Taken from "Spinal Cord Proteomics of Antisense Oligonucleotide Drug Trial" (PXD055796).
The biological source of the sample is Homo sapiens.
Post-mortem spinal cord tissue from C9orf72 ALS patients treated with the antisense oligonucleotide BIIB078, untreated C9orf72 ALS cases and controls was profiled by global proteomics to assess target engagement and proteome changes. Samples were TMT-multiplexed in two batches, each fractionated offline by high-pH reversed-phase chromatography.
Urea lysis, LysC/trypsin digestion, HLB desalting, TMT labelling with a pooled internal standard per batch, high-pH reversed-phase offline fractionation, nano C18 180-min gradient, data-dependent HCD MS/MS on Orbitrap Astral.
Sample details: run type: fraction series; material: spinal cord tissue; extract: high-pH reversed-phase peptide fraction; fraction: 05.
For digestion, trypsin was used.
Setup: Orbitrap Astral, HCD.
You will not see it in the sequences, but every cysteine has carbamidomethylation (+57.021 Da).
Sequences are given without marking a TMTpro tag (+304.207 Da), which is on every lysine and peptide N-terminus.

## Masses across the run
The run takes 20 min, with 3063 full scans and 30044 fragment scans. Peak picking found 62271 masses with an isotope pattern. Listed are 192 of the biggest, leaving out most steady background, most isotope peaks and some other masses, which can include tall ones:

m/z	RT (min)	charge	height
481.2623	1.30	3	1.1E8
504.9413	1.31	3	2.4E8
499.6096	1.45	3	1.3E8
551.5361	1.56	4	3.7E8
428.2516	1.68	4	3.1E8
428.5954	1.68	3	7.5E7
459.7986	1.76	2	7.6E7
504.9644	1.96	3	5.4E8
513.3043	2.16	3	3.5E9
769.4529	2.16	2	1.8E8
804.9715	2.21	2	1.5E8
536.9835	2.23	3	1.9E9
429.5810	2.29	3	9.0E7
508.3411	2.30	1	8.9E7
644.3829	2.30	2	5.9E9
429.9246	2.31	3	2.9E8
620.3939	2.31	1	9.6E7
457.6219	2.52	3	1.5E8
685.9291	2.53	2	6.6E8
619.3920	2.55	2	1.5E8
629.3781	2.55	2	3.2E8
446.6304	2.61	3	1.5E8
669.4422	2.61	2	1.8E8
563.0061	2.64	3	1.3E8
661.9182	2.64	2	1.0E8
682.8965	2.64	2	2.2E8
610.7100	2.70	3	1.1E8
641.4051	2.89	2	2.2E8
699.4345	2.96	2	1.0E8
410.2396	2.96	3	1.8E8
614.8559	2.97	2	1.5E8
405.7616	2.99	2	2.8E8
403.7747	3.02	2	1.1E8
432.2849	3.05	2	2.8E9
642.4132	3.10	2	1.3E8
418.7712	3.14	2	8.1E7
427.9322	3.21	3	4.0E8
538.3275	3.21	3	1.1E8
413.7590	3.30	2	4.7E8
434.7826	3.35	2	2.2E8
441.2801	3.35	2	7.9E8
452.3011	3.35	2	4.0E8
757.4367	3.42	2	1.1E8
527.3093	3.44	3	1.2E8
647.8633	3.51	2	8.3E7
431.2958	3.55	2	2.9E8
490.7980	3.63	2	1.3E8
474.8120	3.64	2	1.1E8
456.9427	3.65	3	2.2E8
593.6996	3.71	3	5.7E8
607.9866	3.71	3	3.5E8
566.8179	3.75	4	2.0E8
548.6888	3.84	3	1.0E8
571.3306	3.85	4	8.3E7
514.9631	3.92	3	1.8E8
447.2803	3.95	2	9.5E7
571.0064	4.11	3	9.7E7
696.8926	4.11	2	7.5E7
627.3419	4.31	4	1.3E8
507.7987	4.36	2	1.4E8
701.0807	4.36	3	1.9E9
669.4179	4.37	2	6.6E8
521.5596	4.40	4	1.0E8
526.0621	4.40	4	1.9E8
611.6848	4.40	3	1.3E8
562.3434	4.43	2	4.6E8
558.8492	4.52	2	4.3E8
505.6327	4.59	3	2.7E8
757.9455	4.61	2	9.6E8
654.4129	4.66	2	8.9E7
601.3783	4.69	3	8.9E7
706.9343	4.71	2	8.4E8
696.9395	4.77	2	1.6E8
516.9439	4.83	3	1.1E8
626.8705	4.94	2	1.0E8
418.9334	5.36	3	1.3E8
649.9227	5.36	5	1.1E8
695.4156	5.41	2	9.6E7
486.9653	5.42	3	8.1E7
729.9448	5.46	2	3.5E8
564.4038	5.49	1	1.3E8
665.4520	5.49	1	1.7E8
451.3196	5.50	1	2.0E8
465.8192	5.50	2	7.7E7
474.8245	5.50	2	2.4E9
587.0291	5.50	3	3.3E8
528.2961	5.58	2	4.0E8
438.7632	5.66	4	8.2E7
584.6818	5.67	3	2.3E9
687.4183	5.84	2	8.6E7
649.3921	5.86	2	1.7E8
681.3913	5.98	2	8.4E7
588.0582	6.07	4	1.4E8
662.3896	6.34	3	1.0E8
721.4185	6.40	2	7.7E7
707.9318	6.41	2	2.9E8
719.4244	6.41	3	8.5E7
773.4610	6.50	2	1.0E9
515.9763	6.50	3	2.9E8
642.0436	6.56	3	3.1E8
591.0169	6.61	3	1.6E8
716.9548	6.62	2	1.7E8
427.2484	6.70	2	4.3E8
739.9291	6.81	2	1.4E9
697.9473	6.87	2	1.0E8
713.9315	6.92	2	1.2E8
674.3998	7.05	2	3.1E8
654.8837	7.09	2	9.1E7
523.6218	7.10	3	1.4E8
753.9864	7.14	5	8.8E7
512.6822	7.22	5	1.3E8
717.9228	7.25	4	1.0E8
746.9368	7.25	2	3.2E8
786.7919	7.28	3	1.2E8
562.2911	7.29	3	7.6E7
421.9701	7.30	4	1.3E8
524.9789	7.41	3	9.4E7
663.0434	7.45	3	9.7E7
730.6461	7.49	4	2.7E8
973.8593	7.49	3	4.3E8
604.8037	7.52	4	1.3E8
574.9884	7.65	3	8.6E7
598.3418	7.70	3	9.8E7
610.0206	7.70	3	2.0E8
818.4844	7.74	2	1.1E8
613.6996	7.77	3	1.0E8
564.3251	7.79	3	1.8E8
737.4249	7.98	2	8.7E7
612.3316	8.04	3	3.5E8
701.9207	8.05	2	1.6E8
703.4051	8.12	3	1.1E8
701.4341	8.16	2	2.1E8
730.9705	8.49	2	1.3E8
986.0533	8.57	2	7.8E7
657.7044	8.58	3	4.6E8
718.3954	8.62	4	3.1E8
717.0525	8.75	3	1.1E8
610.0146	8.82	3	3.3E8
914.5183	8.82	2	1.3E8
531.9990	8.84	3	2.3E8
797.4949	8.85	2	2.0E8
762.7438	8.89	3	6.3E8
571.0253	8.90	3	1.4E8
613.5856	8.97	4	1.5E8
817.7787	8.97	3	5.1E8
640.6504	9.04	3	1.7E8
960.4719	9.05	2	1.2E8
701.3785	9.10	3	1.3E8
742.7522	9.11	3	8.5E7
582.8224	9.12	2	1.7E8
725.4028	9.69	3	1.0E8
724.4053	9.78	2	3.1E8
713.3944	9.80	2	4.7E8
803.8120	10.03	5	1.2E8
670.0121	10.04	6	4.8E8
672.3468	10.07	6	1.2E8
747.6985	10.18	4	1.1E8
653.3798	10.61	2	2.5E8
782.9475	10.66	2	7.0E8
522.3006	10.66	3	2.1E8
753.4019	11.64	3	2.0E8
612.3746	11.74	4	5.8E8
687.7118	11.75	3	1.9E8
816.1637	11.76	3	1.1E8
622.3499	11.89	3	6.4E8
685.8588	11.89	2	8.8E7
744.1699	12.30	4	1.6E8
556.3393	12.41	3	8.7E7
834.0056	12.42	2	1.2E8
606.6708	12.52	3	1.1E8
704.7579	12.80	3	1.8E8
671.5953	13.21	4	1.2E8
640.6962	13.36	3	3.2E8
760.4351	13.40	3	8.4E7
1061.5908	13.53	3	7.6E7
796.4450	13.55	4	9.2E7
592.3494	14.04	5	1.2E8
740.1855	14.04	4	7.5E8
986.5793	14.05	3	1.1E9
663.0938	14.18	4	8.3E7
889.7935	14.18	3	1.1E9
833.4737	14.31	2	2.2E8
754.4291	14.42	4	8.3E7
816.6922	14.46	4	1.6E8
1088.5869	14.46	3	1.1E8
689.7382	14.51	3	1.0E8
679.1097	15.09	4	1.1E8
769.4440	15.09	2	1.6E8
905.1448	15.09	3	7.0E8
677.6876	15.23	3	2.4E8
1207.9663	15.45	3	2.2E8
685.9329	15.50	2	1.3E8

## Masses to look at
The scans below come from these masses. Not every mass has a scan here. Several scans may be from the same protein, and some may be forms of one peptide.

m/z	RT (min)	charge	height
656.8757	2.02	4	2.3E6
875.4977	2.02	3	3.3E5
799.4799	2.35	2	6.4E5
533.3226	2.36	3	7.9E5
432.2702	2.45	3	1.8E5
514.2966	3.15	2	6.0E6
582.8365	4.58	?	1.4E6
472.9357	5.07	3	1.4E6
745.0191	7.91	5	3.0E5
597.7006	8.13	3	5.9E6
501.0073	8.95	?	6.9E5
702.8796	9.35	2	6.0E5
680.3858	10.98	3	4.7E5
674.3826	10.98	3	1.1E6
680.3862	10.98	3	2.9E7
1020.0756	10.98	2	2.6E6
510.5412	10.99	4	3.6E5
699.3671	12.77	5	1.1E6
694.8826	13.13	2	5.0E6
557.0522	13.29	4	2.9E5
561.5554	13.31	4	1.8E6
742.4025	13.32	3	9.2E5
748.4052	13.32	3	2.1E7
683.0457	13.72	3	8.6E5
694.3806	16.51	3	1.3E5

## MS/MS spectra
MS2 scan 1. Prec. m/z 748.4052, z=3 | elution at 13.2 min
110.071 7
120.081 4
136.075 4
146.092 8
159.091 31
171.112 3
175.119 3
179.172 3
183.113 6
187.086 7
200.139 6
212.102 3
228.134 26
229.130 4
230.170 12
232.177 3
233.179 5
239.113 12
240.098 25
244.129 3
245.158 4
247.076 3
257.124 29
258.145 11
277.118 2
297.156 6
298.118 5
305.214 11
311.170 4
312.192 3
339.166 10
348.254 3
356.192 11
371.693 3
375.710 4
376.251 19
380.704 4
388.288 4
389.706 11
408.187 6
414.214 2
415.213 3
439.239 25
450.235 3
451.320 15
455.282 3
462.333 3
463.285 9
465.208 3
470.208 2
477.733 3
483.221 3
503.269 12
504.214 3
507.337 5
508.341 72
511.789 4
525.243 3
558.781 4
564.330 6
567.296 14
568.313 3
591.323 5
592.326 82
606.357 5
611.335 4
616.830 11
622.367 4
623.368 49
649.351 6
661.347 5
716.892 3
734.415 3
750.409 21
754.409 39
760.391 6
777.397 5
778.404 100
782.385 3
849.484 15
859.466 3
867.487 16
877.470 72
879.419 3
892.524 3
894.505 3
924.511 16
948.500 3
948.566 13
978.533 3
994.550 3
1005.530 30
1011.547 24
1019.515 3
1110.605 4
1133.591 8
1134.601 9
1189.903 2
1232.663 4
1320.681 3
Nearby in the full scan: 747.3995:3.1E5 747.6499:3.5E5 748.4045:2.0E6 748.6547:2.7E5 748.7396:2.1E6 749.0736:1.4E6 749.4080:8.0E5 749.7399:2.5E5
Peaks accounted for:
mz,ion
451.320,y1
508.341,y2
623.368,y3
312.192,y3++
754.409,y4
867.487,y5
924.511,y6
1011.547,y7
1110.605,y8
376.251,b1
463.285,b2
592.326,b3
778.404,b4
877.470,b5
1005.530,b6
1133.591,b7
1232.663,b8
849.484,y5-H2O
760.391,b4-H2O
859.466,b5-H2O
348.254,a1
564.330,a3
750.409,a4
171.112,int GL
200.139,int VQ-CO
228.134,int VQ
229.130,int QQ-CO
244.129,int VSG
247.076,int MD
257.124,int QQ
258.145,int SGL
356.192,int VQQ
414.214,int WVQ
159.091,imm. W
305.214,whole tag
1134.601,b7 iso1
Proposed sequence: ASEWVQQVSGLMDGK [99%]
Source protein: Alanine--tRNA ligase, cytoplasmic (AARS1, P49588)

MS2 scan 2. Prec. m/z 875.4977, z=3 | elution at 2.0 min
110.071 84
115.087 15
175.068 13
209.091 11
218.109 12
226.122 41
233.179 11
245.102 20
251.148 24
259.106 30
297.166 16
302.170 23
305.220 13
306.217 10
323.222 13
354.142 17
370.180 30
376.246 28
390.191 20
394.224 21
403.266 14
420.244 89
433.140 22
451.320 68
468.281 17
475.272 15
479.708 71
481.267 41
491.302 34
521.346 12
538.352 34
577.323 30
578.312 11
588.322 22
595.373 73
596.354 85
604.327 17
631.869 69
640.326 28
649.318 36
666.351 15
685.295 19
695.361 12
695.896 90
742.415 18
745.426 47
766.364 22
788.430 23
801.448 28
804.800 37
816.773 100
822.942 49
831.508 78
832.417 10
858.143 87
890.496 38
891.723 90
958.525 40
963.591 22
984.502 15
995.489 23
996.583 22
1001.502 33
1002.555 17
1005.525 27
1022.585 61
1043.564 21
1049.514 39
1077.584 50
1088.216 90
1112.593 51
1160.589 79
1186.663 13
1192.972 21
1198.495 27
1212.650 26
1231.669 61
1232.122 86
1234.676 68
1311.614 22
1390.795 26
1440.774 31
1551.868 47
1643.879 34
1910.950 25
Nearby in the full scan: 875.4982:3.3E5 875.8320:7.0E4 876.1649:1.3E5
Peaks accounted for:
mz,ion
451.320,y1
538.352,y2
595.373,y3
1643.879,y12
420.244,b1
596.354,b5++
631.869,b6++
1390.795,b7
695.896,b7++
1043.564,b13++
110.071,imm. H
Proposed sequence: DKQPNAQPQYLHGSK selected as M+1 [98%]
Source protein: Cytoplasmic FMR1-interacting protein 1 (CYFIP1, Q7L576)

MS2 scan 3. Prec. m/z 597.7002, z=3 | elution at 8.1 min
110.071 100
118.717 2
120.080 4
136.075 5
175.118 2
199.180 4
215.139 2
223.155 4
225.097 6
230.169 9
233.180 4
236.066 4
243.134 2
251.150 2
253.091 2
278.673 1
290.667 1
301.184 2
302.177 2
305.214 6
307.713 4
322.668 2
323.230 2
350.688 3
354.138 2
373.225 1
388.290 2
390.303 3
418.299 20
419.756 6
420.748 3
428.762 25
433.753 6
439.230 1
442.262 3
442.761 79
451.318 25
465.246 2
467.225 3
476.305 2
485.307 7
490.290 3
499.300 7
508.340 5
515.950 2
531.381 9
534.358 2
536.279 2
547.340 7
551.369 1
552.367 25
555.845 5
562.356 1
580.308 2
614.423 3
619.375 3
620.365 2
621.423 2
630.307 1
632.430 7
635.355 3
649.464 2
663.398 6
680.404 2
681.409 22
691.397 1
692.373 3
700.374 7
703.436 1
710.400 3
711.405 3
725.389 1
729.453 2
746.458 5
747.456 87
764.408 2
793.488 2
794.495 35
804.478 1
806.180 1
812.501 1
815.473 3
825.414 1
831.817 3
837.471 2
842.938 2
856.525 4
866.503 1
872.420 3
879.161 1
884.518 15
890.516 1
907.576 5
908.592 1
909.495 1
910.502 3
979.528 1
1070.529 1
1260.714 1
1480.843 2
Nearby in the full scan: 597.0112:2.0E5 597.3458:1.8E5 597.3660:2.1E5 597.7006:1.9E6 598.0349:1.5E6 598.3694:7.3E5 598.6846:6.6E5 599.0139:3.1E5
Peaks accounted for:
mz,ion
451.318,y1
552.367,y2
681.409,y3
794.495,y4
907.576,y5
1260.714,y8
418.299,b1
531.381,b2
632.430,b3
747.456,b4
884.518,b5
442.761,b5++
499.300,b6++
555.845,b7++
620.365,b8++
534.358,y2-H2O
663.398,y3-H2O
614.423,b3-H2O
729.453,b4-H2O
866.503,b5-H2O
433.753,b5-H2O++
390.303,a1
856.525,a5
215.139,int LT
223.155,int HI-CO
225.097,int DH-CO
243.134,int LE
251.150,int HI
253.091,int DH
354.138,int TDH
467.225,int LTDH
110.071,imm. H
305.214,whole tag
Proposed sequence: ILTDHILETK [99%]
Source protein: Cytoplasmic FMR1-interacting protein 1 (CYFIP1, Q7L576) (or a close relative)

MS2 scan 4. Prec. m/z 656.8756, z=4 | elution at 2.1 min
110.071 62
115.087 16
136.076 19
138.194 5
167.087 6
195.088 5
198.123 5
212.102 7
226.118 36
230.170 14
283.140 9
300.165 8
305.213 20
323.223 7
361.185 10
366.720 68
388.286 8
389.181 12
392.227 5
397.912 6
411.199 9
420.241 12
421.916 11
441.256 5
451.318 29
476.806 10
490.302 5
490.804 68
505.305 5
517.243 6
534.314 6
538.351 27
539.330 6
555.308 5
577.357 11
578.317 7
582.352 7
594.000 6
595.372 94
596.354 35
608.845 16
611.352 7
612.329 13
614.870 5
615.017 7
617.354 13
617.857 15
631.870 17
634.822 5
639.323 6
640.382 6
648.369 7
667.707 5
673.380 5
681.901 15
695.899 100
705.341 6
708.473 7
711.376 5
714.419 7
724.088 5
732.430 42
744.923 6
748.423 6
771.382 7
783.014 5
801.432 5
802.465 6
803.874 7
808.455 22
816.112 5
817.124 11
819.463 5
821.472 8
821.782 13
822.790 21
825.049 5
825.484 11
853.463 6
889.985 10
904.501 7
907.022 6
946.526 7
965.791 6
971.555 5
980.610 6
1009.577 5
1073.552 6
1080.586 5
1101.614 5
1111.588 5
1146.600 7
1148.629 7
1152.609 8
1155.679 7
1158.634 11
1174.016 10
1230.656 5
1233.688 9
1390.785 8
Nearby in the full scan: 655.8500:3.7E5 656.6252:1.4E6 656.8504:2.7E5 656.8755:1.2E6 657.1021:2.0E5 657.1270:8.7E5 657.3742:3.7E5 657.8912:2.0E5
Peaks accounted for:
mz,ion
451.318,y1
538.351,y2
595.372,y3
732.430,y4
366.720,y4++
1233.688,y8
617.354,y8++
420.241,b1
980.610,b3
490.804,b3++
539.330,b4++
596.354,b5++
631.870,b6++
1390.785,b7
695.899,b7++
808.455,b9++
889.985,b10++
946.526,b11++
577.357,y3-H2O
714.419,y4-H2O
195.088,int HG
198.123,int QP-CO
212.102,int PN
226.118,int QP
283.140,int PNA
389.181,int PQY
411.199,int QPNA
517.243,int QPQY
639.323,int PQYLH
110.071,imm. H
136.076,imm. Y
305.213,whole tag
617.857,y8++ iso1
Proposed sequence: DKQPNAQPQYLHGSK selected as M+1 [99%]
Source protein: Cytoplasmic FMR1-interacting protein 1 (CYFIP1, Q7L576)

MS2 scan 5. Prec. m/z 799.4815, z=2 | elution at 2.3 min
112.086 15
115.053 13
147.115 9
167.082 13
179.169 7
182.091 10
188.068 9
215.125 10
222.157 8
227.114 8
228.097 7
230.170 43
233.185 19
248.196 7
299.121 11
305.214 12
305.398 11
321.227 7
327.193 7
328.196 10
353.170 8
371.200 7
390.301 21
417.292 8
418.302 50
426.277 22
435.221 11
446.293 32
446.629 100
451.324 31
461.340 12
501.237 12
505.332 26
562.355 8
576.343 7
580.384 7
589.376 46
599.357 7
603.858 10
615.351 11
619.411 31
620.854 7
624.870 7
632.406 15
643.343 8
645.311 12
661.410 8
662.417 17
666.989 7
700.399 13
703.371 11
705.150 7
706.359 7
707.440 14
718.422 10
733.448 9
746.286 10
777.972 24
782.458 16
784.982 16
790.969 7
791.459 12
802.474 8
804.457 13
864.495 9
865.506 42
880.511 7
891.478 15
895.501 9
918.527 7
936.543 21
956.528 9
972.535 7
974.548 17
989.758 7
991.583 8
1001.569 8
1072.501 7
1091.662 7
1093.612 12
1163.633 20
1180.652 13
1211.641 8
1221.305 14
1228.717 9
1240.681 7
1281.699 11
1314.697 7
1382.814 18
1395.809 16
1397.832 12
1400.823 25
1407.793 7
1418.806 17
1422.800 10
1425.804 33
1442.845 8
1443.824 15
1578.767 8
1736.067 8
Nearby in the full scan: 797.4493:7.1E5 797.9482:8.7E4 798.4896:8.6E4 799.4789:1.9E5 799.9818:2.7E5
Peaks accounted for:
mz,ion
451.324,y1
865.506,y5
936.543,y6
1093.612,y7
1180.652,y8
418.302,b1
505.332,b2
662.417,b3
733.448,b4
918.527,b6
562.355,y2-NH3
1163.633,y8-NH3
1001.569,b7-H2O
390.301,a1
790.969,prec-NH3++
305.214,whole tag
Proposed sequence: LSR[Deamidated]AANTQK [90%]
Source protein: Alanine--tRNA ligase, cytoplasmic (AARS1, P49588)

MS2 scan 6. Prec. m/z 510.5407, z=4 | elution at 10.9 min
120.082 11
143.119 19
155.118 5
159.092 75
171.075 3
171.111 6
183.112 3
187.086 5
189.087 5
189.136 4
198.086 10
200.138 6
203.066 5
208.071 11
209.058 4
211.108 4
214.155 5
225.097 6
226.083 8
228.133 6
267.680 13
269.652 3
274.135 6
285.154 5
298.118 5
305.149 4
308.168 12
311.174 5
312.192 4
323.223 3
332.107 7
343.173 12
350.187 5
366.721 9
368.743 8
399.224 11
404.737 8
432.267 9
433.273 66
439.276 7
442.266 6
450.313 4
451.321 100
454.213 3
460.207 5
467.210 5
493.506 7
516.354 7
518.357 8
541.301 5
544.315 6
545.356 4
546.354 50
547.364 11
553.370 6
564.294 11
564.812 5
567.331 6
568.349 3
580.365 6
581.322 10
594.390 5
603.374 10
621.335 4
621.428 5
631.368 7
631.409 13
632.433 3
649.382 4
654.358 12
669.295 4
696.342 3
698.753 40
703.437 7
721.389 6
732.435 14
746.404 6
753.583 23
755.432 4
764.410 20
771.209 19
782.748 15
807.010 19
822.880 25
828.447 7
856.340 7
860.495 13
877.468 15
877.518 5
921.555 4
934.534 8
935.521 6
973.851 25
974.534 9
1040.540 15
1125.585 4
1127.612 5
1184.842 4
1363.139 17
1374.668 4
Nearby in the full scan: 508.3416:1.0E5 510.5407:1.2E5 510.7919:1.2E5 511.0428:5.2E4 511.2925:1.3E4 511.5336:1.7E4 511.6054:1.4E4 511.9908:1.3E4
Peaks accounted for:
mz,ion
451.321,y1
654.358,y9++
433.273,b1
546.354,b2
732.435,b3
860.495,b4
974.534,b5
267.680,y2-H2O++
649.382,y3-H2O
764.410,y4-H2O
581.322,y8-H2O++
1127.612,b7-NH3
518.357,a2
285.154,int NLG
332.107,int DDT
399.224,int LGLD
159.092,imm. W
Proposed sequence: QIWQNLGLDDTK [99%]
Source protein: Alanine--tRNA ligase, cytoplasmic (AARS1, P49588)

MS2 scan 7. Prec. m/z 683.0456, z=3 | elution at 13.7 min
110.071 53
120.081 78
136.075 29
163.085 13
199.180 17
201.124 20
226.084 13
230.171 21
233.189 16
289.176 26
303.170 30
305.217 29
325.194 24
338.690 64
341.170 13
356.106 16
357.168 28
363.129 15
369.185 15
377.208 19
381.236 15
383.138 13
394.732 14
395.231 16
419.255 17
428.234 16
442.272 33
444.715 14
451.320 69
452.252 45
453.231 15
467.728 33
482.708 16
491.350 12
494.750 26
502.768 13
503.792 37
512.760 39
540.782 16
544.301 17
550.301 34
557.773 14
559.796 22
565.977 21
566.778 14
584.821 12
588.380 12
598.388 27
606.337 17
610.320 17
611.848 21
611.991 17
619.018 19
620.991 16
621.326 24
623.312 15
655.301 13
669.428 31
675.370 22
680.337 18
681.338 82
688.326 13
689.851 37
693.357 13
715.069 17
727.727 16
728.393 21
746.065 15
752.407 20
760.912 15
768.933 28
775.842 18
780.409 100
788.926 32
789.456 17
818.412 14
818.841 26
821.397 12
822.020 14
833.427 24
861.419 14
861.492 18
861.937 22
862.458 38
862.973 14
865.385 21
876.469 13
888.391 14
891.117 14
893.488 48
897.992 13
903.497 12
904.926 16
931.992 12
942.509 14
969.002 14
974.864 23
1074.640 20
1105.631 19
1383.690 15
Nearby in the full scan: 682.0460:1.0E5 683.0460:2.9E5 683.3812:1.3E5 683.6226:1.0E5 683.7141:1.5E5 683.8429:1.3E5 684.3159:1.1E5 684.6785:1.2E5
Peaks accounted for:
mz,ion
451.320,y1
598.388,y2
669.428,y3
419.255,b1
550.301,b2
681.338,b3
780.409,b4
893.488,b5
512.760,y6-NH3++
876.469,b5-NH3
752.407,a4
120.081,imm. F
Proposed sequence: NMMVLIENEAFK [99%]
Source protein: Ankyrin repeat- and BTB/POZ domain-containing protein 3 (ABTB3, A6QL63)

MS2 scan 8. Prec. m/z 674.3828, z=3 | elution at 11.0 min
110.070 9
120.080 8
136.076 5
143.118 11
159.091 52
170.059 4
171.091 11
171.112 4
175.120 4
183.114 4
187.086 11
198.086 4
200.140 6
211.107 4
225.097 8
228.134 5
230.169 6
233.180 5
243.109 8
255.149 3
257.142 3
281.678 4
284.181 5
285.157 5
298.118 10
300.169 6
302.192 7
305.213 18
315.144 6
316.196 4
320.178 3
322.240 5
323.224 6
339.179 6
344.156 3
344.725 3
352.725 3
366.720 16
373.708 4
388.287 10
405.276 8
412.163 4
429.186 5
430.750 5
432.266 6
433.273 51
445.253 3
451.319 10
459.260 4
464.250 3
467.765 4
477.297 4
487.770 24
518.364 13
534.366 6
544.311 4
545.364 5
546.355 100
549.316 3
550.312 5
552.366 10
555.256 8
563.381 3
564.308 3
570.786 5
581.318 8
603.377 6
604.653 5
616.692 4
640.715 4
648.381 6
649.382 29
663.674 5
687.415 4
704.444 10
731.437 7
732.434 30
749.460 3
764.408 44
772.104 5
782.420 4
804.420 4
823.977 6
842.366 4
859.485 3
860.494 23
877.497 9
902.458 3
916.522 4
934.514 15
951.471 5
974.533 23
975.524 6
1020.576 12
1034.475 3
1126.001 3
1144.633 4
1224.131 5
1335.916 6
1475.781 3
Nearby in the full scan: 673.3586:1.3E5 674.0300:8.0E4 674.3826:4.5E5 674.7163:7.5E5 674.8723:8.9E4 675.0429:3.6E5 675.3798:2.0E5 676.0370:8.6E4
Compared with scan 6, the neutral mass is about 18.01 Da lighter. Recurring here: that scan's b1, b2, b3, b4, b5 and y1.
Peaks accounted for:
mz,ion
451.319,y1
552.366,y2
649.382,y3
764.408,y4
877.497,y5
934.514,y6
467.765,y6++
581.318,y8++
1475.781,y10
433.273,b1
546.355,b2
732.434,b3
860.494,b4
974.533,b5
1144.633,b7
859.485,y5-H2O
405.276,a1
518.364,a2
704.444,a3
143.118,int LG-CO
171.112,int LG
200.140,int NL-CO
228.134,int NL
243.109,int QN
285.157,int NLG
300.169,int IW
315.144,int WQ
429.186,int WQN
159.091,imm. W
305.213,whole tag
Proposed sequence: QIWQNLGLDD[Dehydrated]TK [75%]; or QIWQNLGLDDT[Dehydrated]K [10%]
These differ only in where the modification sits.
Source protein: Alanine--tRNA ligase, cytoplasmic (AARS1, P49588)

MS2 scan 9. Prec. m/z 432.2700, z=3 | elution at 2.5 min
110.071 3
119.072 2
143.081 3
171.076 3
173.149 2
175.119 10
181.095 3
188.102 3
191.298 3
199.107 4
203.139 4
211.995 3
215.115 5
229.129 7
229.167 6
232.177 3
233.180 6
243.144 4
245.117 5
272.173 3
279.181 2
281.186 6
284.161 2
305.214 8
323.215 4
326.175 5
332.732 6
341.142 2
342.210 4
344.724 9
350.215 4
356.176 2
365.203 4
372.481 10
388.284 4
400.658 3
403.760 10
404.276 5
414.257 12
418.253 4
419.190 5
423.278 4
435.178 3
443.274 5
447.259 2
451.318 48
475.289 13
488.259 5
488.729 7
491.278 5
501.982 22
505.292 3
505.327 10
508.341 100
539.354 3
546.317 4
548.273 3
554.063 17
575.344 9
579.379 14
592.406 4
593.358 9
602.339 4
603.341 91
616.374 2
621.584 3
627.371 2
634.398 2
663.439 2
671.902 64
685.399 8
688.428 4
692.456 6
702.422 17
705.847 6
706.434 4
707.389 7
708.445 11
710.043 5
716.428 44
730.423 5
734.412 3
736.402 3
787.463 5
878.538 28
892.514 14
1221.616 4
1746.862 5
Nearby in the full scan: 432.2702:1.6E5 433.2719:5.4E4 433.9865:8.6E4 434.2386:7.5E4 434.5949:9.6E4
Peaks accounted for:
mz,ion
451.318,y1
508.341,y2
579.379,y3
692.456,y4
403.760,y5++
603.341,b3
716.428,b4
787.463,b5
575.344,a3
688.428,a4
305.214,whole tag
Proposed sequence: SPNLAGK [70%]
Source protein: Microtubule cross-linking factor 1 (MTCL1, Q9Y4B5), if the peptide is right

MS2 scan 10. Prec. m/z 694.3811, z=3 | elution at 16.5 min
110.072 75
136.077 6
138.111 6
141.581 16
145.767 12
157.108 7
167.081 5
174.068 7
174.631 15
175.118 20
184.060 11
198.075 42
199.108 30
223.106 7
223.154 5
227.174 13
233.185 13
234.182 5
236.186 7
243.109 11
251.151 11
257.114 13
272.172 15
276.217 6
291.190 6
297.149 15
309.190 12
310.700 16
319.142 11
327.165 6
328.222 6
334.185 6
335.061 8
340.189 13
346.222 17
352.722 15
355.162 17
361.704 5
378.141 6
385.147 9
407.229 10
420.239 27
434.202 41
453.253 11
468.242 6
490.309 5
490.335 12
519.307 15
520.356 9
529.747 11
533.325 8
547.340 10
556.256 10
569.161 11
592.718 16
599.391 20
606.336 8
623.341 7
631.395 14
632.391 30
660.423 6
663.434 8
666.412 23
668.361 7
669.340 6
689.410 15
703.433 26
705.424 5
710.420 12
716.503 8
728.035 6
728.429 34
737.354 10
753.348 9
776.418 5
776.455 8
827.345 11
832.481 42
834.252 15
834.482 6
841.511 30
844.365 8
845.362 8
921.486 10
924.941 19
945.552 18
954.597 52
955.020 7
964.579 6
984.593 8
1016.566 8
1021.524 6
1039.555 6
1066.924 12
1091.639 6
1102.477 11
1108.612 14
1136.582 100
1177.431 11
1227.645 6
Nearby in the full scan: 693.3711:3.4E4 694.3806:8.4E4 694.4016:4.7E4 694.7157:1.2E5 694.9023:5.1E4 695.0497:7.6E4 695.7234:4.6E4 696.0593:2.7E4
Peaks accounted for:
mz,ion
175.118,y1
556.256,y4
669.340,y5
1136.582,y9
420.239,b1
519.307,b2
632.391,b3
703.433,b4
832.481,b5
945.552,b6
157.108,y1-H2O
1021.524,y8-H2O
340.189,int EIP
355.162,int PEQ
468.242,int IPEQ
668.361,int PEQLLS
136.077,imm. Y
Proposed sequence: DVLAEIPEQLLSYMR [99%]
Source protein: Copine-9 (CPNE9, Q8IYJ1)

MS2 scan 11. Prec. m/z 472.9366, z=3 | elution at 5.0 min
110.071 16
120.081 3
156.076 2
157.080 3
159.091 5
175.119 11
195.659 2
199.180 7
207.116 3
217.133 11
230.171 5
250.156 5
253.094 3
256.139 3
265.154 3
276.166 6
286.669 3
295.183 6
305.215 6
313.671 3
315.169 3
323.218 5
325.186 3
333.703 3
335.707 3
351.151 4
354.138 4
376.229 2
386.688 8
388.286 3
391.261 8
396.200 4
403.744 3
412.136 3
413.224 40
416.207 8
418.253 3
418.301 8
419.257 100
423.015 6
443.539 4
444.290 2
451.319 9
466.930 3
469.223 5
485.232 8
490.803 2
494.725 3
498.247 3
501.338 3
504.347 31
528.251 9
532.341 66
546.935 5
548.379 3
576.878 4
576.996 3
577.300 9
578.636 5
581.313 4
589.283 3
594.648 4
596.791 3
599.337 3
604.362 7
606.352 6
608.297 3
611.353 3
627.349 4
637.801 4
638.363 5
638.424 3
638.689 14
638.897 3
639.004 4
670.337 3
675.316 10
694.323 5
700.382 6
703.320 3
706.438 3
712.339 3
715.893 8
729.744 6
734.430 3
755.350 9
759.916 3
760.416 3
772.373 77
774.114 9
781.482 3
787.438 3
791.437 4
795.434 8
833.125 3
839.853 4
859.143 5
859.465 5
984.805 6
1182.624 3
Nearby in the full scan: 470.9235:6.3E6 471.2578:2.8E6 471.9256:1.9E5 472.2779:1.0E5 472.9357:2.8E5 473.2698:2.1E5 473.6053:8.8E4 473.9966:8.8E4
Peaks accounted for:
mz,ion
175.119,y1
276.166,y2
413.224,y3
207.116,y3++
528.251,y4
675.316,y5
772.373,y6
386.688,y6++
419.257,b1
532.341,b2
396.200,y3-NH3
755.350,y6-NH3
391.261,a1
504.347,a2
466.930,prec-H2O+++
253.094,int DH
354.138,int DHT
110.071,imm. H
120.081,imm. F
305.215,whole tag
Proposed sequence: NILPFDHTR [99%]
Source protein: Tyrosine-protein phosphatase non-receptor type 11 (PTPN11, Q06124)

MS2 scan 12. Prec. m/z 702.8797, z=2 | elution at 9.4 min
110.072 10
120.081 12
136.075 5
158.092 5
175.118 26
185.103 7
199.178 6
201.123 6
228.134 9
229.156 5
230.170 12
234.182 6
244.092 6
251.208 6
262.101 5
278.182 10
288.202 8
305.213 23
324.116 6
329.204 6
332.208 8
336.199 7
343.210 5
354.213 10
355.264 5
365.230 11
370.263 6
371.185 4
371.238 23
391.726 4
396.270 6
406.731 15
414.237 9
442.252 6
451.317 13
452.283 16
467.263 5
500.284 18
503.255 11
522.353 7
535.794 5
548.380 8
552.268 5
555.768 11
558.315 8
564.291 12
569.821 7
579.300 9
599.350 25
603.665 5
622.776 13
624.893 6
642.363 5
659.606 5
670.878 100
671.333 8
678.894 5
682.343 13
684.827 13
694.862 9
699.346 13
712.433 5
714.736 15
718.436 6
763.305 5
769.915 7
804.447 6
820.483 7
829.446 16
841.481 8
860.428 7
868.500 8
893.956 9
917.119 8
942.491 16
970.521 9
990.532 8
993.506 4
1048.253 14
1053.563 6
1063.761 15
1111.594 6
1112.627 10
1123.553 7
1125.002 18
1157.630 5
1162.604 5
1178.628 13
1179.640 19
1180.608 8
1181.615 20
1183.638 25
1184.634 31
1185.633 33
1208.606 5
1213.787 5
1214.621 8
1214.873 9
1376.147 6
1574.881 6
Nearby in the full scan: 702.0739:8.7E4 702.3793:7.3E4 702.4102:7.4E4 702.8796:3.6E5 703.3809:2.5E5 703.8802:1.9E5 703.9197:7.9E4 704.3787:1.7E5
Peaks accounted for:
mz,ion
175.118,y1
288.202,y2
452.283,b1
599.350,b2
712.433,b3
841.481,b4
970.521,b5
158.092,y1-NH3
371.238,y3-CH4SO
500.284,y4-CH4SO
670.878,prec-CH4SO++
120.081,imm. F
305.213,whole tag
Proposed sequence: FFIEEM[Oxidation]IR [90%]
Source protein: UDP-glucose 4-epimerase (GALE, Q14376)

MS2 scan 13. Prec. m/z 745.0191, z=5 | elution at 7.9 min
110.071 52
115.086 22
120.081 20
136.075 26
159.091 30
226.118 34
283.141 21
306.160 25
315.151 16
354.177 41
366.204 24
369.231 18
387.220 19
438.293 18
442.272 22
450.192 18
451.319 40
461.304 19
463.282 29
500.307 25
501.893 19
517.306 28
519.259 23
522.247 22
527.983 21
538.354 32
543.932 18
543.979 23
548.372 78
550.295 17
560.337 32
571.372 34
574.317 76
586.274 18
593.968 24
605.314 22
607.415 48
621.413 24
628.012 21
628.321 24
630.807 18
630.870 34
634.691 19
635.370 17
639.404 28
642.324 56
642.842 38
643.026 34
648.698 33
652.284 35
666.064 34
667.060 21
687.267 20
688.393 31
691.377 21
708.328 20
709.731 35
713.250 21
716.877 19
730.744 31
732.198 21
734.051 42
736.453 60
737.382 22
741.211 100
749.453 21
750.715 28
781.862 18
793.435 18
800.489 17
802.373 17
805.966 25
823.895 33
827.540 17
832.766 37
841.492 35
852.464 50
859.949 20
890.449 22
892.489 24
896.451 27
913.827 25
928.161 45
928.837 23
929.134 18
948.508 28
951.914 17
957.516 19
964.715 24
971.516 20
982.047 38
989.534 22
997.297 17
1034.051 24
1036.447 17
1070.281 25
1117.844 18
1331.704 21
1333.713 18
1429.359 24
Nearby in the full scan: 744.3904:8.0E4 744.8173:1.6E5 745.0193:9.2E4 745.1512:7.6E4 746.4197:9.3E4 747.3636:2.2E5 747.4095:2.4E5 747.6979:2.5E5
Peaks accounted for:
mz,ion
451.319,y1
538.354,y2
639.404,y3
736.453,y4
442.272,b1
571.372,b5++
749.453,b8++
957.516,b22+++
841.492,b10-H2O++
741.211,prec-NH3^5
110.071,imm. H
120.081,imm. F
Proposed sequence: HKPGIVQETTFDLGGDIHSGTALPTSK selected as M+2 [90%]
Source protein: Afadin (AFDN, P55196)

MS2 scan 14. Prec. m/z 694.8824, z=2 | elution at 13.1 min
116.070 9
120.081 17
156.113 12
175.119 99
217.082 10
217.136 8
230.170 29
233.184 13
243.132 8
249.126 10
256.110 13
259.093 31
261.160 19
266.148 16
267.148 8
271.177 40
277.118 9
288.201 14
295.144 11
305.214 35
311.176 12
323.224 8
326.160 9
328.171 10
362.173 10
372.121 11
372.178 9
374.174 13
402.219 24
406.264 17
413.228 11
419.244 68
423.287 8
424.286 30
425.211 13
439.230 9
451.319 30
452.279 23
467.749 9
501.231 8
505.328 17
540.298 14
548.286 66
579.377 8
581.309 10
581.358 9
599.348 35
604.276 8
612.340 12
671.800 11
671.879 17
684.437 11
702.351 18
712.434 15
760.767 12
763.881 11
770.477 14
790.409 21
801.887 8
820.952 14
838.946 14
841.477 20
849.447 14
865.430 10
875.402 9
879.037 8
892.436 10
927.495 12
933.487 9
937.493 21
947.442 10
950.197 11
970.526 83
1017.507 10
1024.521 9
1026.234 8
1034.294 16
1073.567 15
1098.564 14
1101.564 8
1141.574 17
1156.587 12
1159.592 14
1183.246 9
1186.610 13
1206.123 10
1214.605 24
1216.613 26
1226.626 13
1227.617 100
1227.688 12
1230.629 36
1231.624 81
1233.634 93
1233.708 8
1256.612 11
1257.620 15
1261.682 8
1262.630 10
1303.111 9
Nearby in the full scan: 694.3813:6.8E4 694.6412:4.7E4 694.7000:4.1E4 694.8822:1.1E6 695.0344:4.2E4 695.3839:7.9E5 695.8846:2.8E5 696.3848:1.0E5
Against scan 12, this peptide measures about 15.99 Da lighter. The peaks in common include scan 12's b1, b2, b3, b4, b5, y1 and y2.
Peaks accounted for:
mz,ion
175.119,y1
288.201,y2
419.244,y3
548.286,y4
790.409,y6
937.493,y7
452.279,b1
599.348,b2
712.434,b3
841.477,b4
970.526,b5
1101.564,b6
271.177,y2-NH3
402.219,y3-NH3
424.286,a1
684.437,a3
1073.567,a6
372.178,int IEE
374.174,int EMI
120.081,imm. F
305.214,whole tag
Proposed sequence: FFIEEMIR [99%]
Source protein: UDP-glucose 4-epimerase (GALE, Q14376)

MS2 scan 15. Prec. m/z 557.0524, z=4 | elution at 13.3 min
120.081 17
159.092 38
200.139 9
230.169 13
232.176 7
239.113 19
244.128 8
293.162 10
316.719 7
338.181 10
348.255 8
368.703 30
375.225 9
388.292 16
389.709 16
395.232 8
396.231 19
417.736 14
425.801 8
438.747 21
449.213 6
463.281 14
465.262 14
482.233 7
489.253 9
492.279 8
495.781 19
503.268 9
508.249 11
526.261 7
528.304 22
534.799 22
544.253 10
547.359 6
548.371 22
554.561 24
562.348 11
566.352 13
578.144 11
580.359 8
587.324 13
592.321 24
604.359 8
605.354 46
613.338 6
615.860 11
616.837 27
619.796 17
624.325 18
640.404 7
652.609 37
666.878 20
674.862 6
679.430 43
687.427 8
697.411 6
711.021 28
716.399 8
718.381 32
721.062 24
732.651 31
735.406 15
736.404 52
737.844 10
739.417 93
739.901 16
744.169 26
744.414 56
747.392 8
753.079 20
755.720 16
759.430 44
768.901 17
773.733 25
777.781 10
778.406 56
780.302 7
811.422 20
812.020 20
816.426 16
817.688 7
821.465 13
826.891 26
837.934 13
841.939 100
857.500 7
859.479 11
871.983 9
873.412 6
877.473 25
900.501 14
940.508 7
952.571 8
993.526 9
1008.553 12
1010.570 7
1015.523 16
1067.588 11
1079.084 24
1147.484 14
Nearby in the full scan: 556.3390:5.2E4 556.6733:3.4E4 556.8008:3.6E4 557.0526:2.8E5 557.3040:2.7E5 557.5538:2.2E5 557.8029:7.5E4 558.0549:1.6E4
Relative to scan 1, this peptide measures about 18.01 Da lighter. The peaks in common include that scan's b2, b3, b4 and b5. Moved by the same mass: that scan's y3 to 605.354, y4 to 736.404, y7 to 993.526.
Peaks accounted for:
mz,ion
605.354,y3
736.404,y4
368.703,y4++
993.526,y7
674.862,y10++
463.281,b2
592.321,b3
778.406,b4
877.473,b5
718.381,y4-H2O
859.479,b5-H2O
348.255,a1
159.092,imm. W
Proposed sequence: ASEWVQQVSGLMD[Dehydrated]GK [90%]
Source protein: Alanine--tRNA ligase, cytoplasmic (AARS1, P49588)

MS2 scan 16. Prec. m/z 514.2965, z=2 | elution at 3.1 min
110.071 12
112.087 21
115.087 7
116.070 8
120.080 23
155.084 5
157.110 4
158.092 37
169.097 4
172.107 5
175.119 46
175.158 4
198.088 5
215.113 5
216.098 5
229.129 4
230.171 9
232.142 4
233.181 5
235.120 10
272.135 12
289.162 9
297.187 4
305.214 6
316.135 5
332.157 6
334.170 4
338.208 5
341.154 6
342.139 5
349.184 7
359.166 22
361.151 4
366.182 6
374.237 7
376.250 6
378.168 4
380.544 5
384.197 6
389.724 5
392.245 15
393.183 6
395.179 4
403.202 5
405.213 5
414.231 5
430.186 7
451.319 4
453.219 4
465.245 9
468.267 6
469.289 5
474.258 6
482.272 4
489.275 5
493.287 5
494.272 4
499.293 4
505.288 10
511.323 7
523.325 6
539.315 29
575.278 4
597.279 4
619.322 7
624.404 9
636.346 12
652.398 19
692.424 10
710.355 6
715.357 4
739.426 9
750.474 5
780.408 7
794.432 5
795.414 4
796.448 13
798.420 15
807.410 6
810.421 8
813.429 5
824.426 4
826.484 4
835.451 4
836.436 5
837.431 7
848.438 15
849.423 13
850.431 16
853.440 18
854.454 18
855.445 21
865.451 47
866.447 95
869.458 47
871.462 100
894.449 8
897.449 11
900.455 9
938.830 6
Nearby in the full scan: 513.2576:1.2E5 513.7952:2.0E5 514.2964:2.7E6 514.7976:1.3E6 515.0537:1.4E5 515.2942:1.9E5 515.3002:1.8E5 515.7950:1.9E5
Peaks accounted for:
mz,ion
175.119,y1
232.142,y2
289.162,y3
489.275,y5
636.346,y6
392.245,b1
539.315,b2
652.398,b3
739.426,b4
796.448,b5
157.110,y1-H2O
158.092,y1-NH3
215.113,y2-NH3
272.135,y3-NH3
359.166,y4-NH3
619.322,y6-NH3
835.451,b6-H2O
511.323,a2
624.404,a3
505.288,prec-H2O++
405.213,int FLSG
112.087,imm. R-NH3
120.080,imm. F
305.214,whole tag
Proposed sequence: SFLSGGR [99%]
Source protein: Plexin-B1 (PLXNB1, O43157)

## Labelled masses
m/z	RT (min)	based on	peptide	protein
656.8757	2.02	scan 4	DKQPNAQPQYLHGSK selected as M+1	CYFIP1
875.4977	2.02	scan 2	DKQPNAQPQYLHGSK selected as M+1	CYFIP1
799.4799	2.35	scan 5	LSR[Deamidated]AANTQK	AARS1
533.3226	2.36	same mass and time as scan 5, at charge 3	LSR[Deamidated]AANTQK	AARS1
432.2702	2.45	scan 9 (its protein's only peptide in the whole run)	SPNLAGK (uncertain)	MTCL1, if the peptide is right (rests on one peptide)
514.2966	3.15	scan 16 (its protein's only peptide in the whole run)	SFLSGGR	PLXNB1 (rests on one peptide)
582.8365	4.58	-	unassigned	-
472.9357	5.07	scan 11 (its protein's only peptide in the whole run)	NILPFDHTR	PTPN11 (rests on one peptide)
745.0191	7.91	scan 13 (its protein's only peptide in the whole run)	HKPGIVQETTFDLGGDIHSGTALPTSK selected as M+2	AFDN (rests on one peptide)
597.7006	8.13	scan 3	ILTDHILETK	CYFIP1 (or a close relative)
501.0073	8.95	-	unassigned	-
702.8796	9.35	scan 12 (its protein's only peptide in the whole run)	FFIEEM[Oxidation]IR	GALE (rests on one peptide)
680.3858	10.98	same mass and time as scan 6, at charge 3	QIWQNLGLDDTK	AARS1
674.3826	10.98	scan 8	QIWQNLGLDD[Dehydrated]TK (site uncertain)	AARS1
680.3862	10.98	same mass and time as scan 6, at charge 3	QIWQNLGLDDTK	AARS1
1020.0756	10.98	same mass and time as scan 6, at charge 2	QIWQNLGLDDTK	AARS1
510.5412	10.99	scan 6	QIWQNLGLDDTK	AARS1
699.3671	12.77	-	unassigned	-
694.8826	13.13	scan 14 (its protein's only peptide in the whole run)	FFIEEMIR	GALE (rests on one peptide)
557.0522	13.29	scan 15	ASEWVQQVSGLMD[Dehydrated]GK	AARS1
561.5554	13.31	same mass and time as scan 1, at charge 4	ASEWVQQVSGLMDGK	AARS1
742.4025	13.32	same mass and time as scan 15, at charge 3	ASEWVQQVSGLMD[Dehydrated]GK	AARS1
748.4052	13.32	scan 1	ASEWVQQVSGLMDGK	AARS1
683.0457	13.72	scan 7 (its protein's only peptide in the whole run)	NMMVLIENEAFK	ABTB3 (rests on one peptide)
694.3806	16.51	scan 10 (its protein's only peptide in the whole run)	DVLAEIPEQLLSYMR	CPNE9 (rests on one peptide)

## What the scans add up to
- Scans 1, 5, 6, 8 and 15: 3 peptides of Alanine--tRNA ligase, cytoplasmic (AARS1, P49588). These scans cover residues 66-74, 154-165 and 916-930 of its 968 residues.
- Scans 2, 3 and 4: 2 peptides of Cytoplasmic FMR1-interacting protein 1 (CYFIP1, Q7L576). These scans cover residues 647-656 and 878-892 of its 1253 residues. 1 of the peptides could also come from a close relative.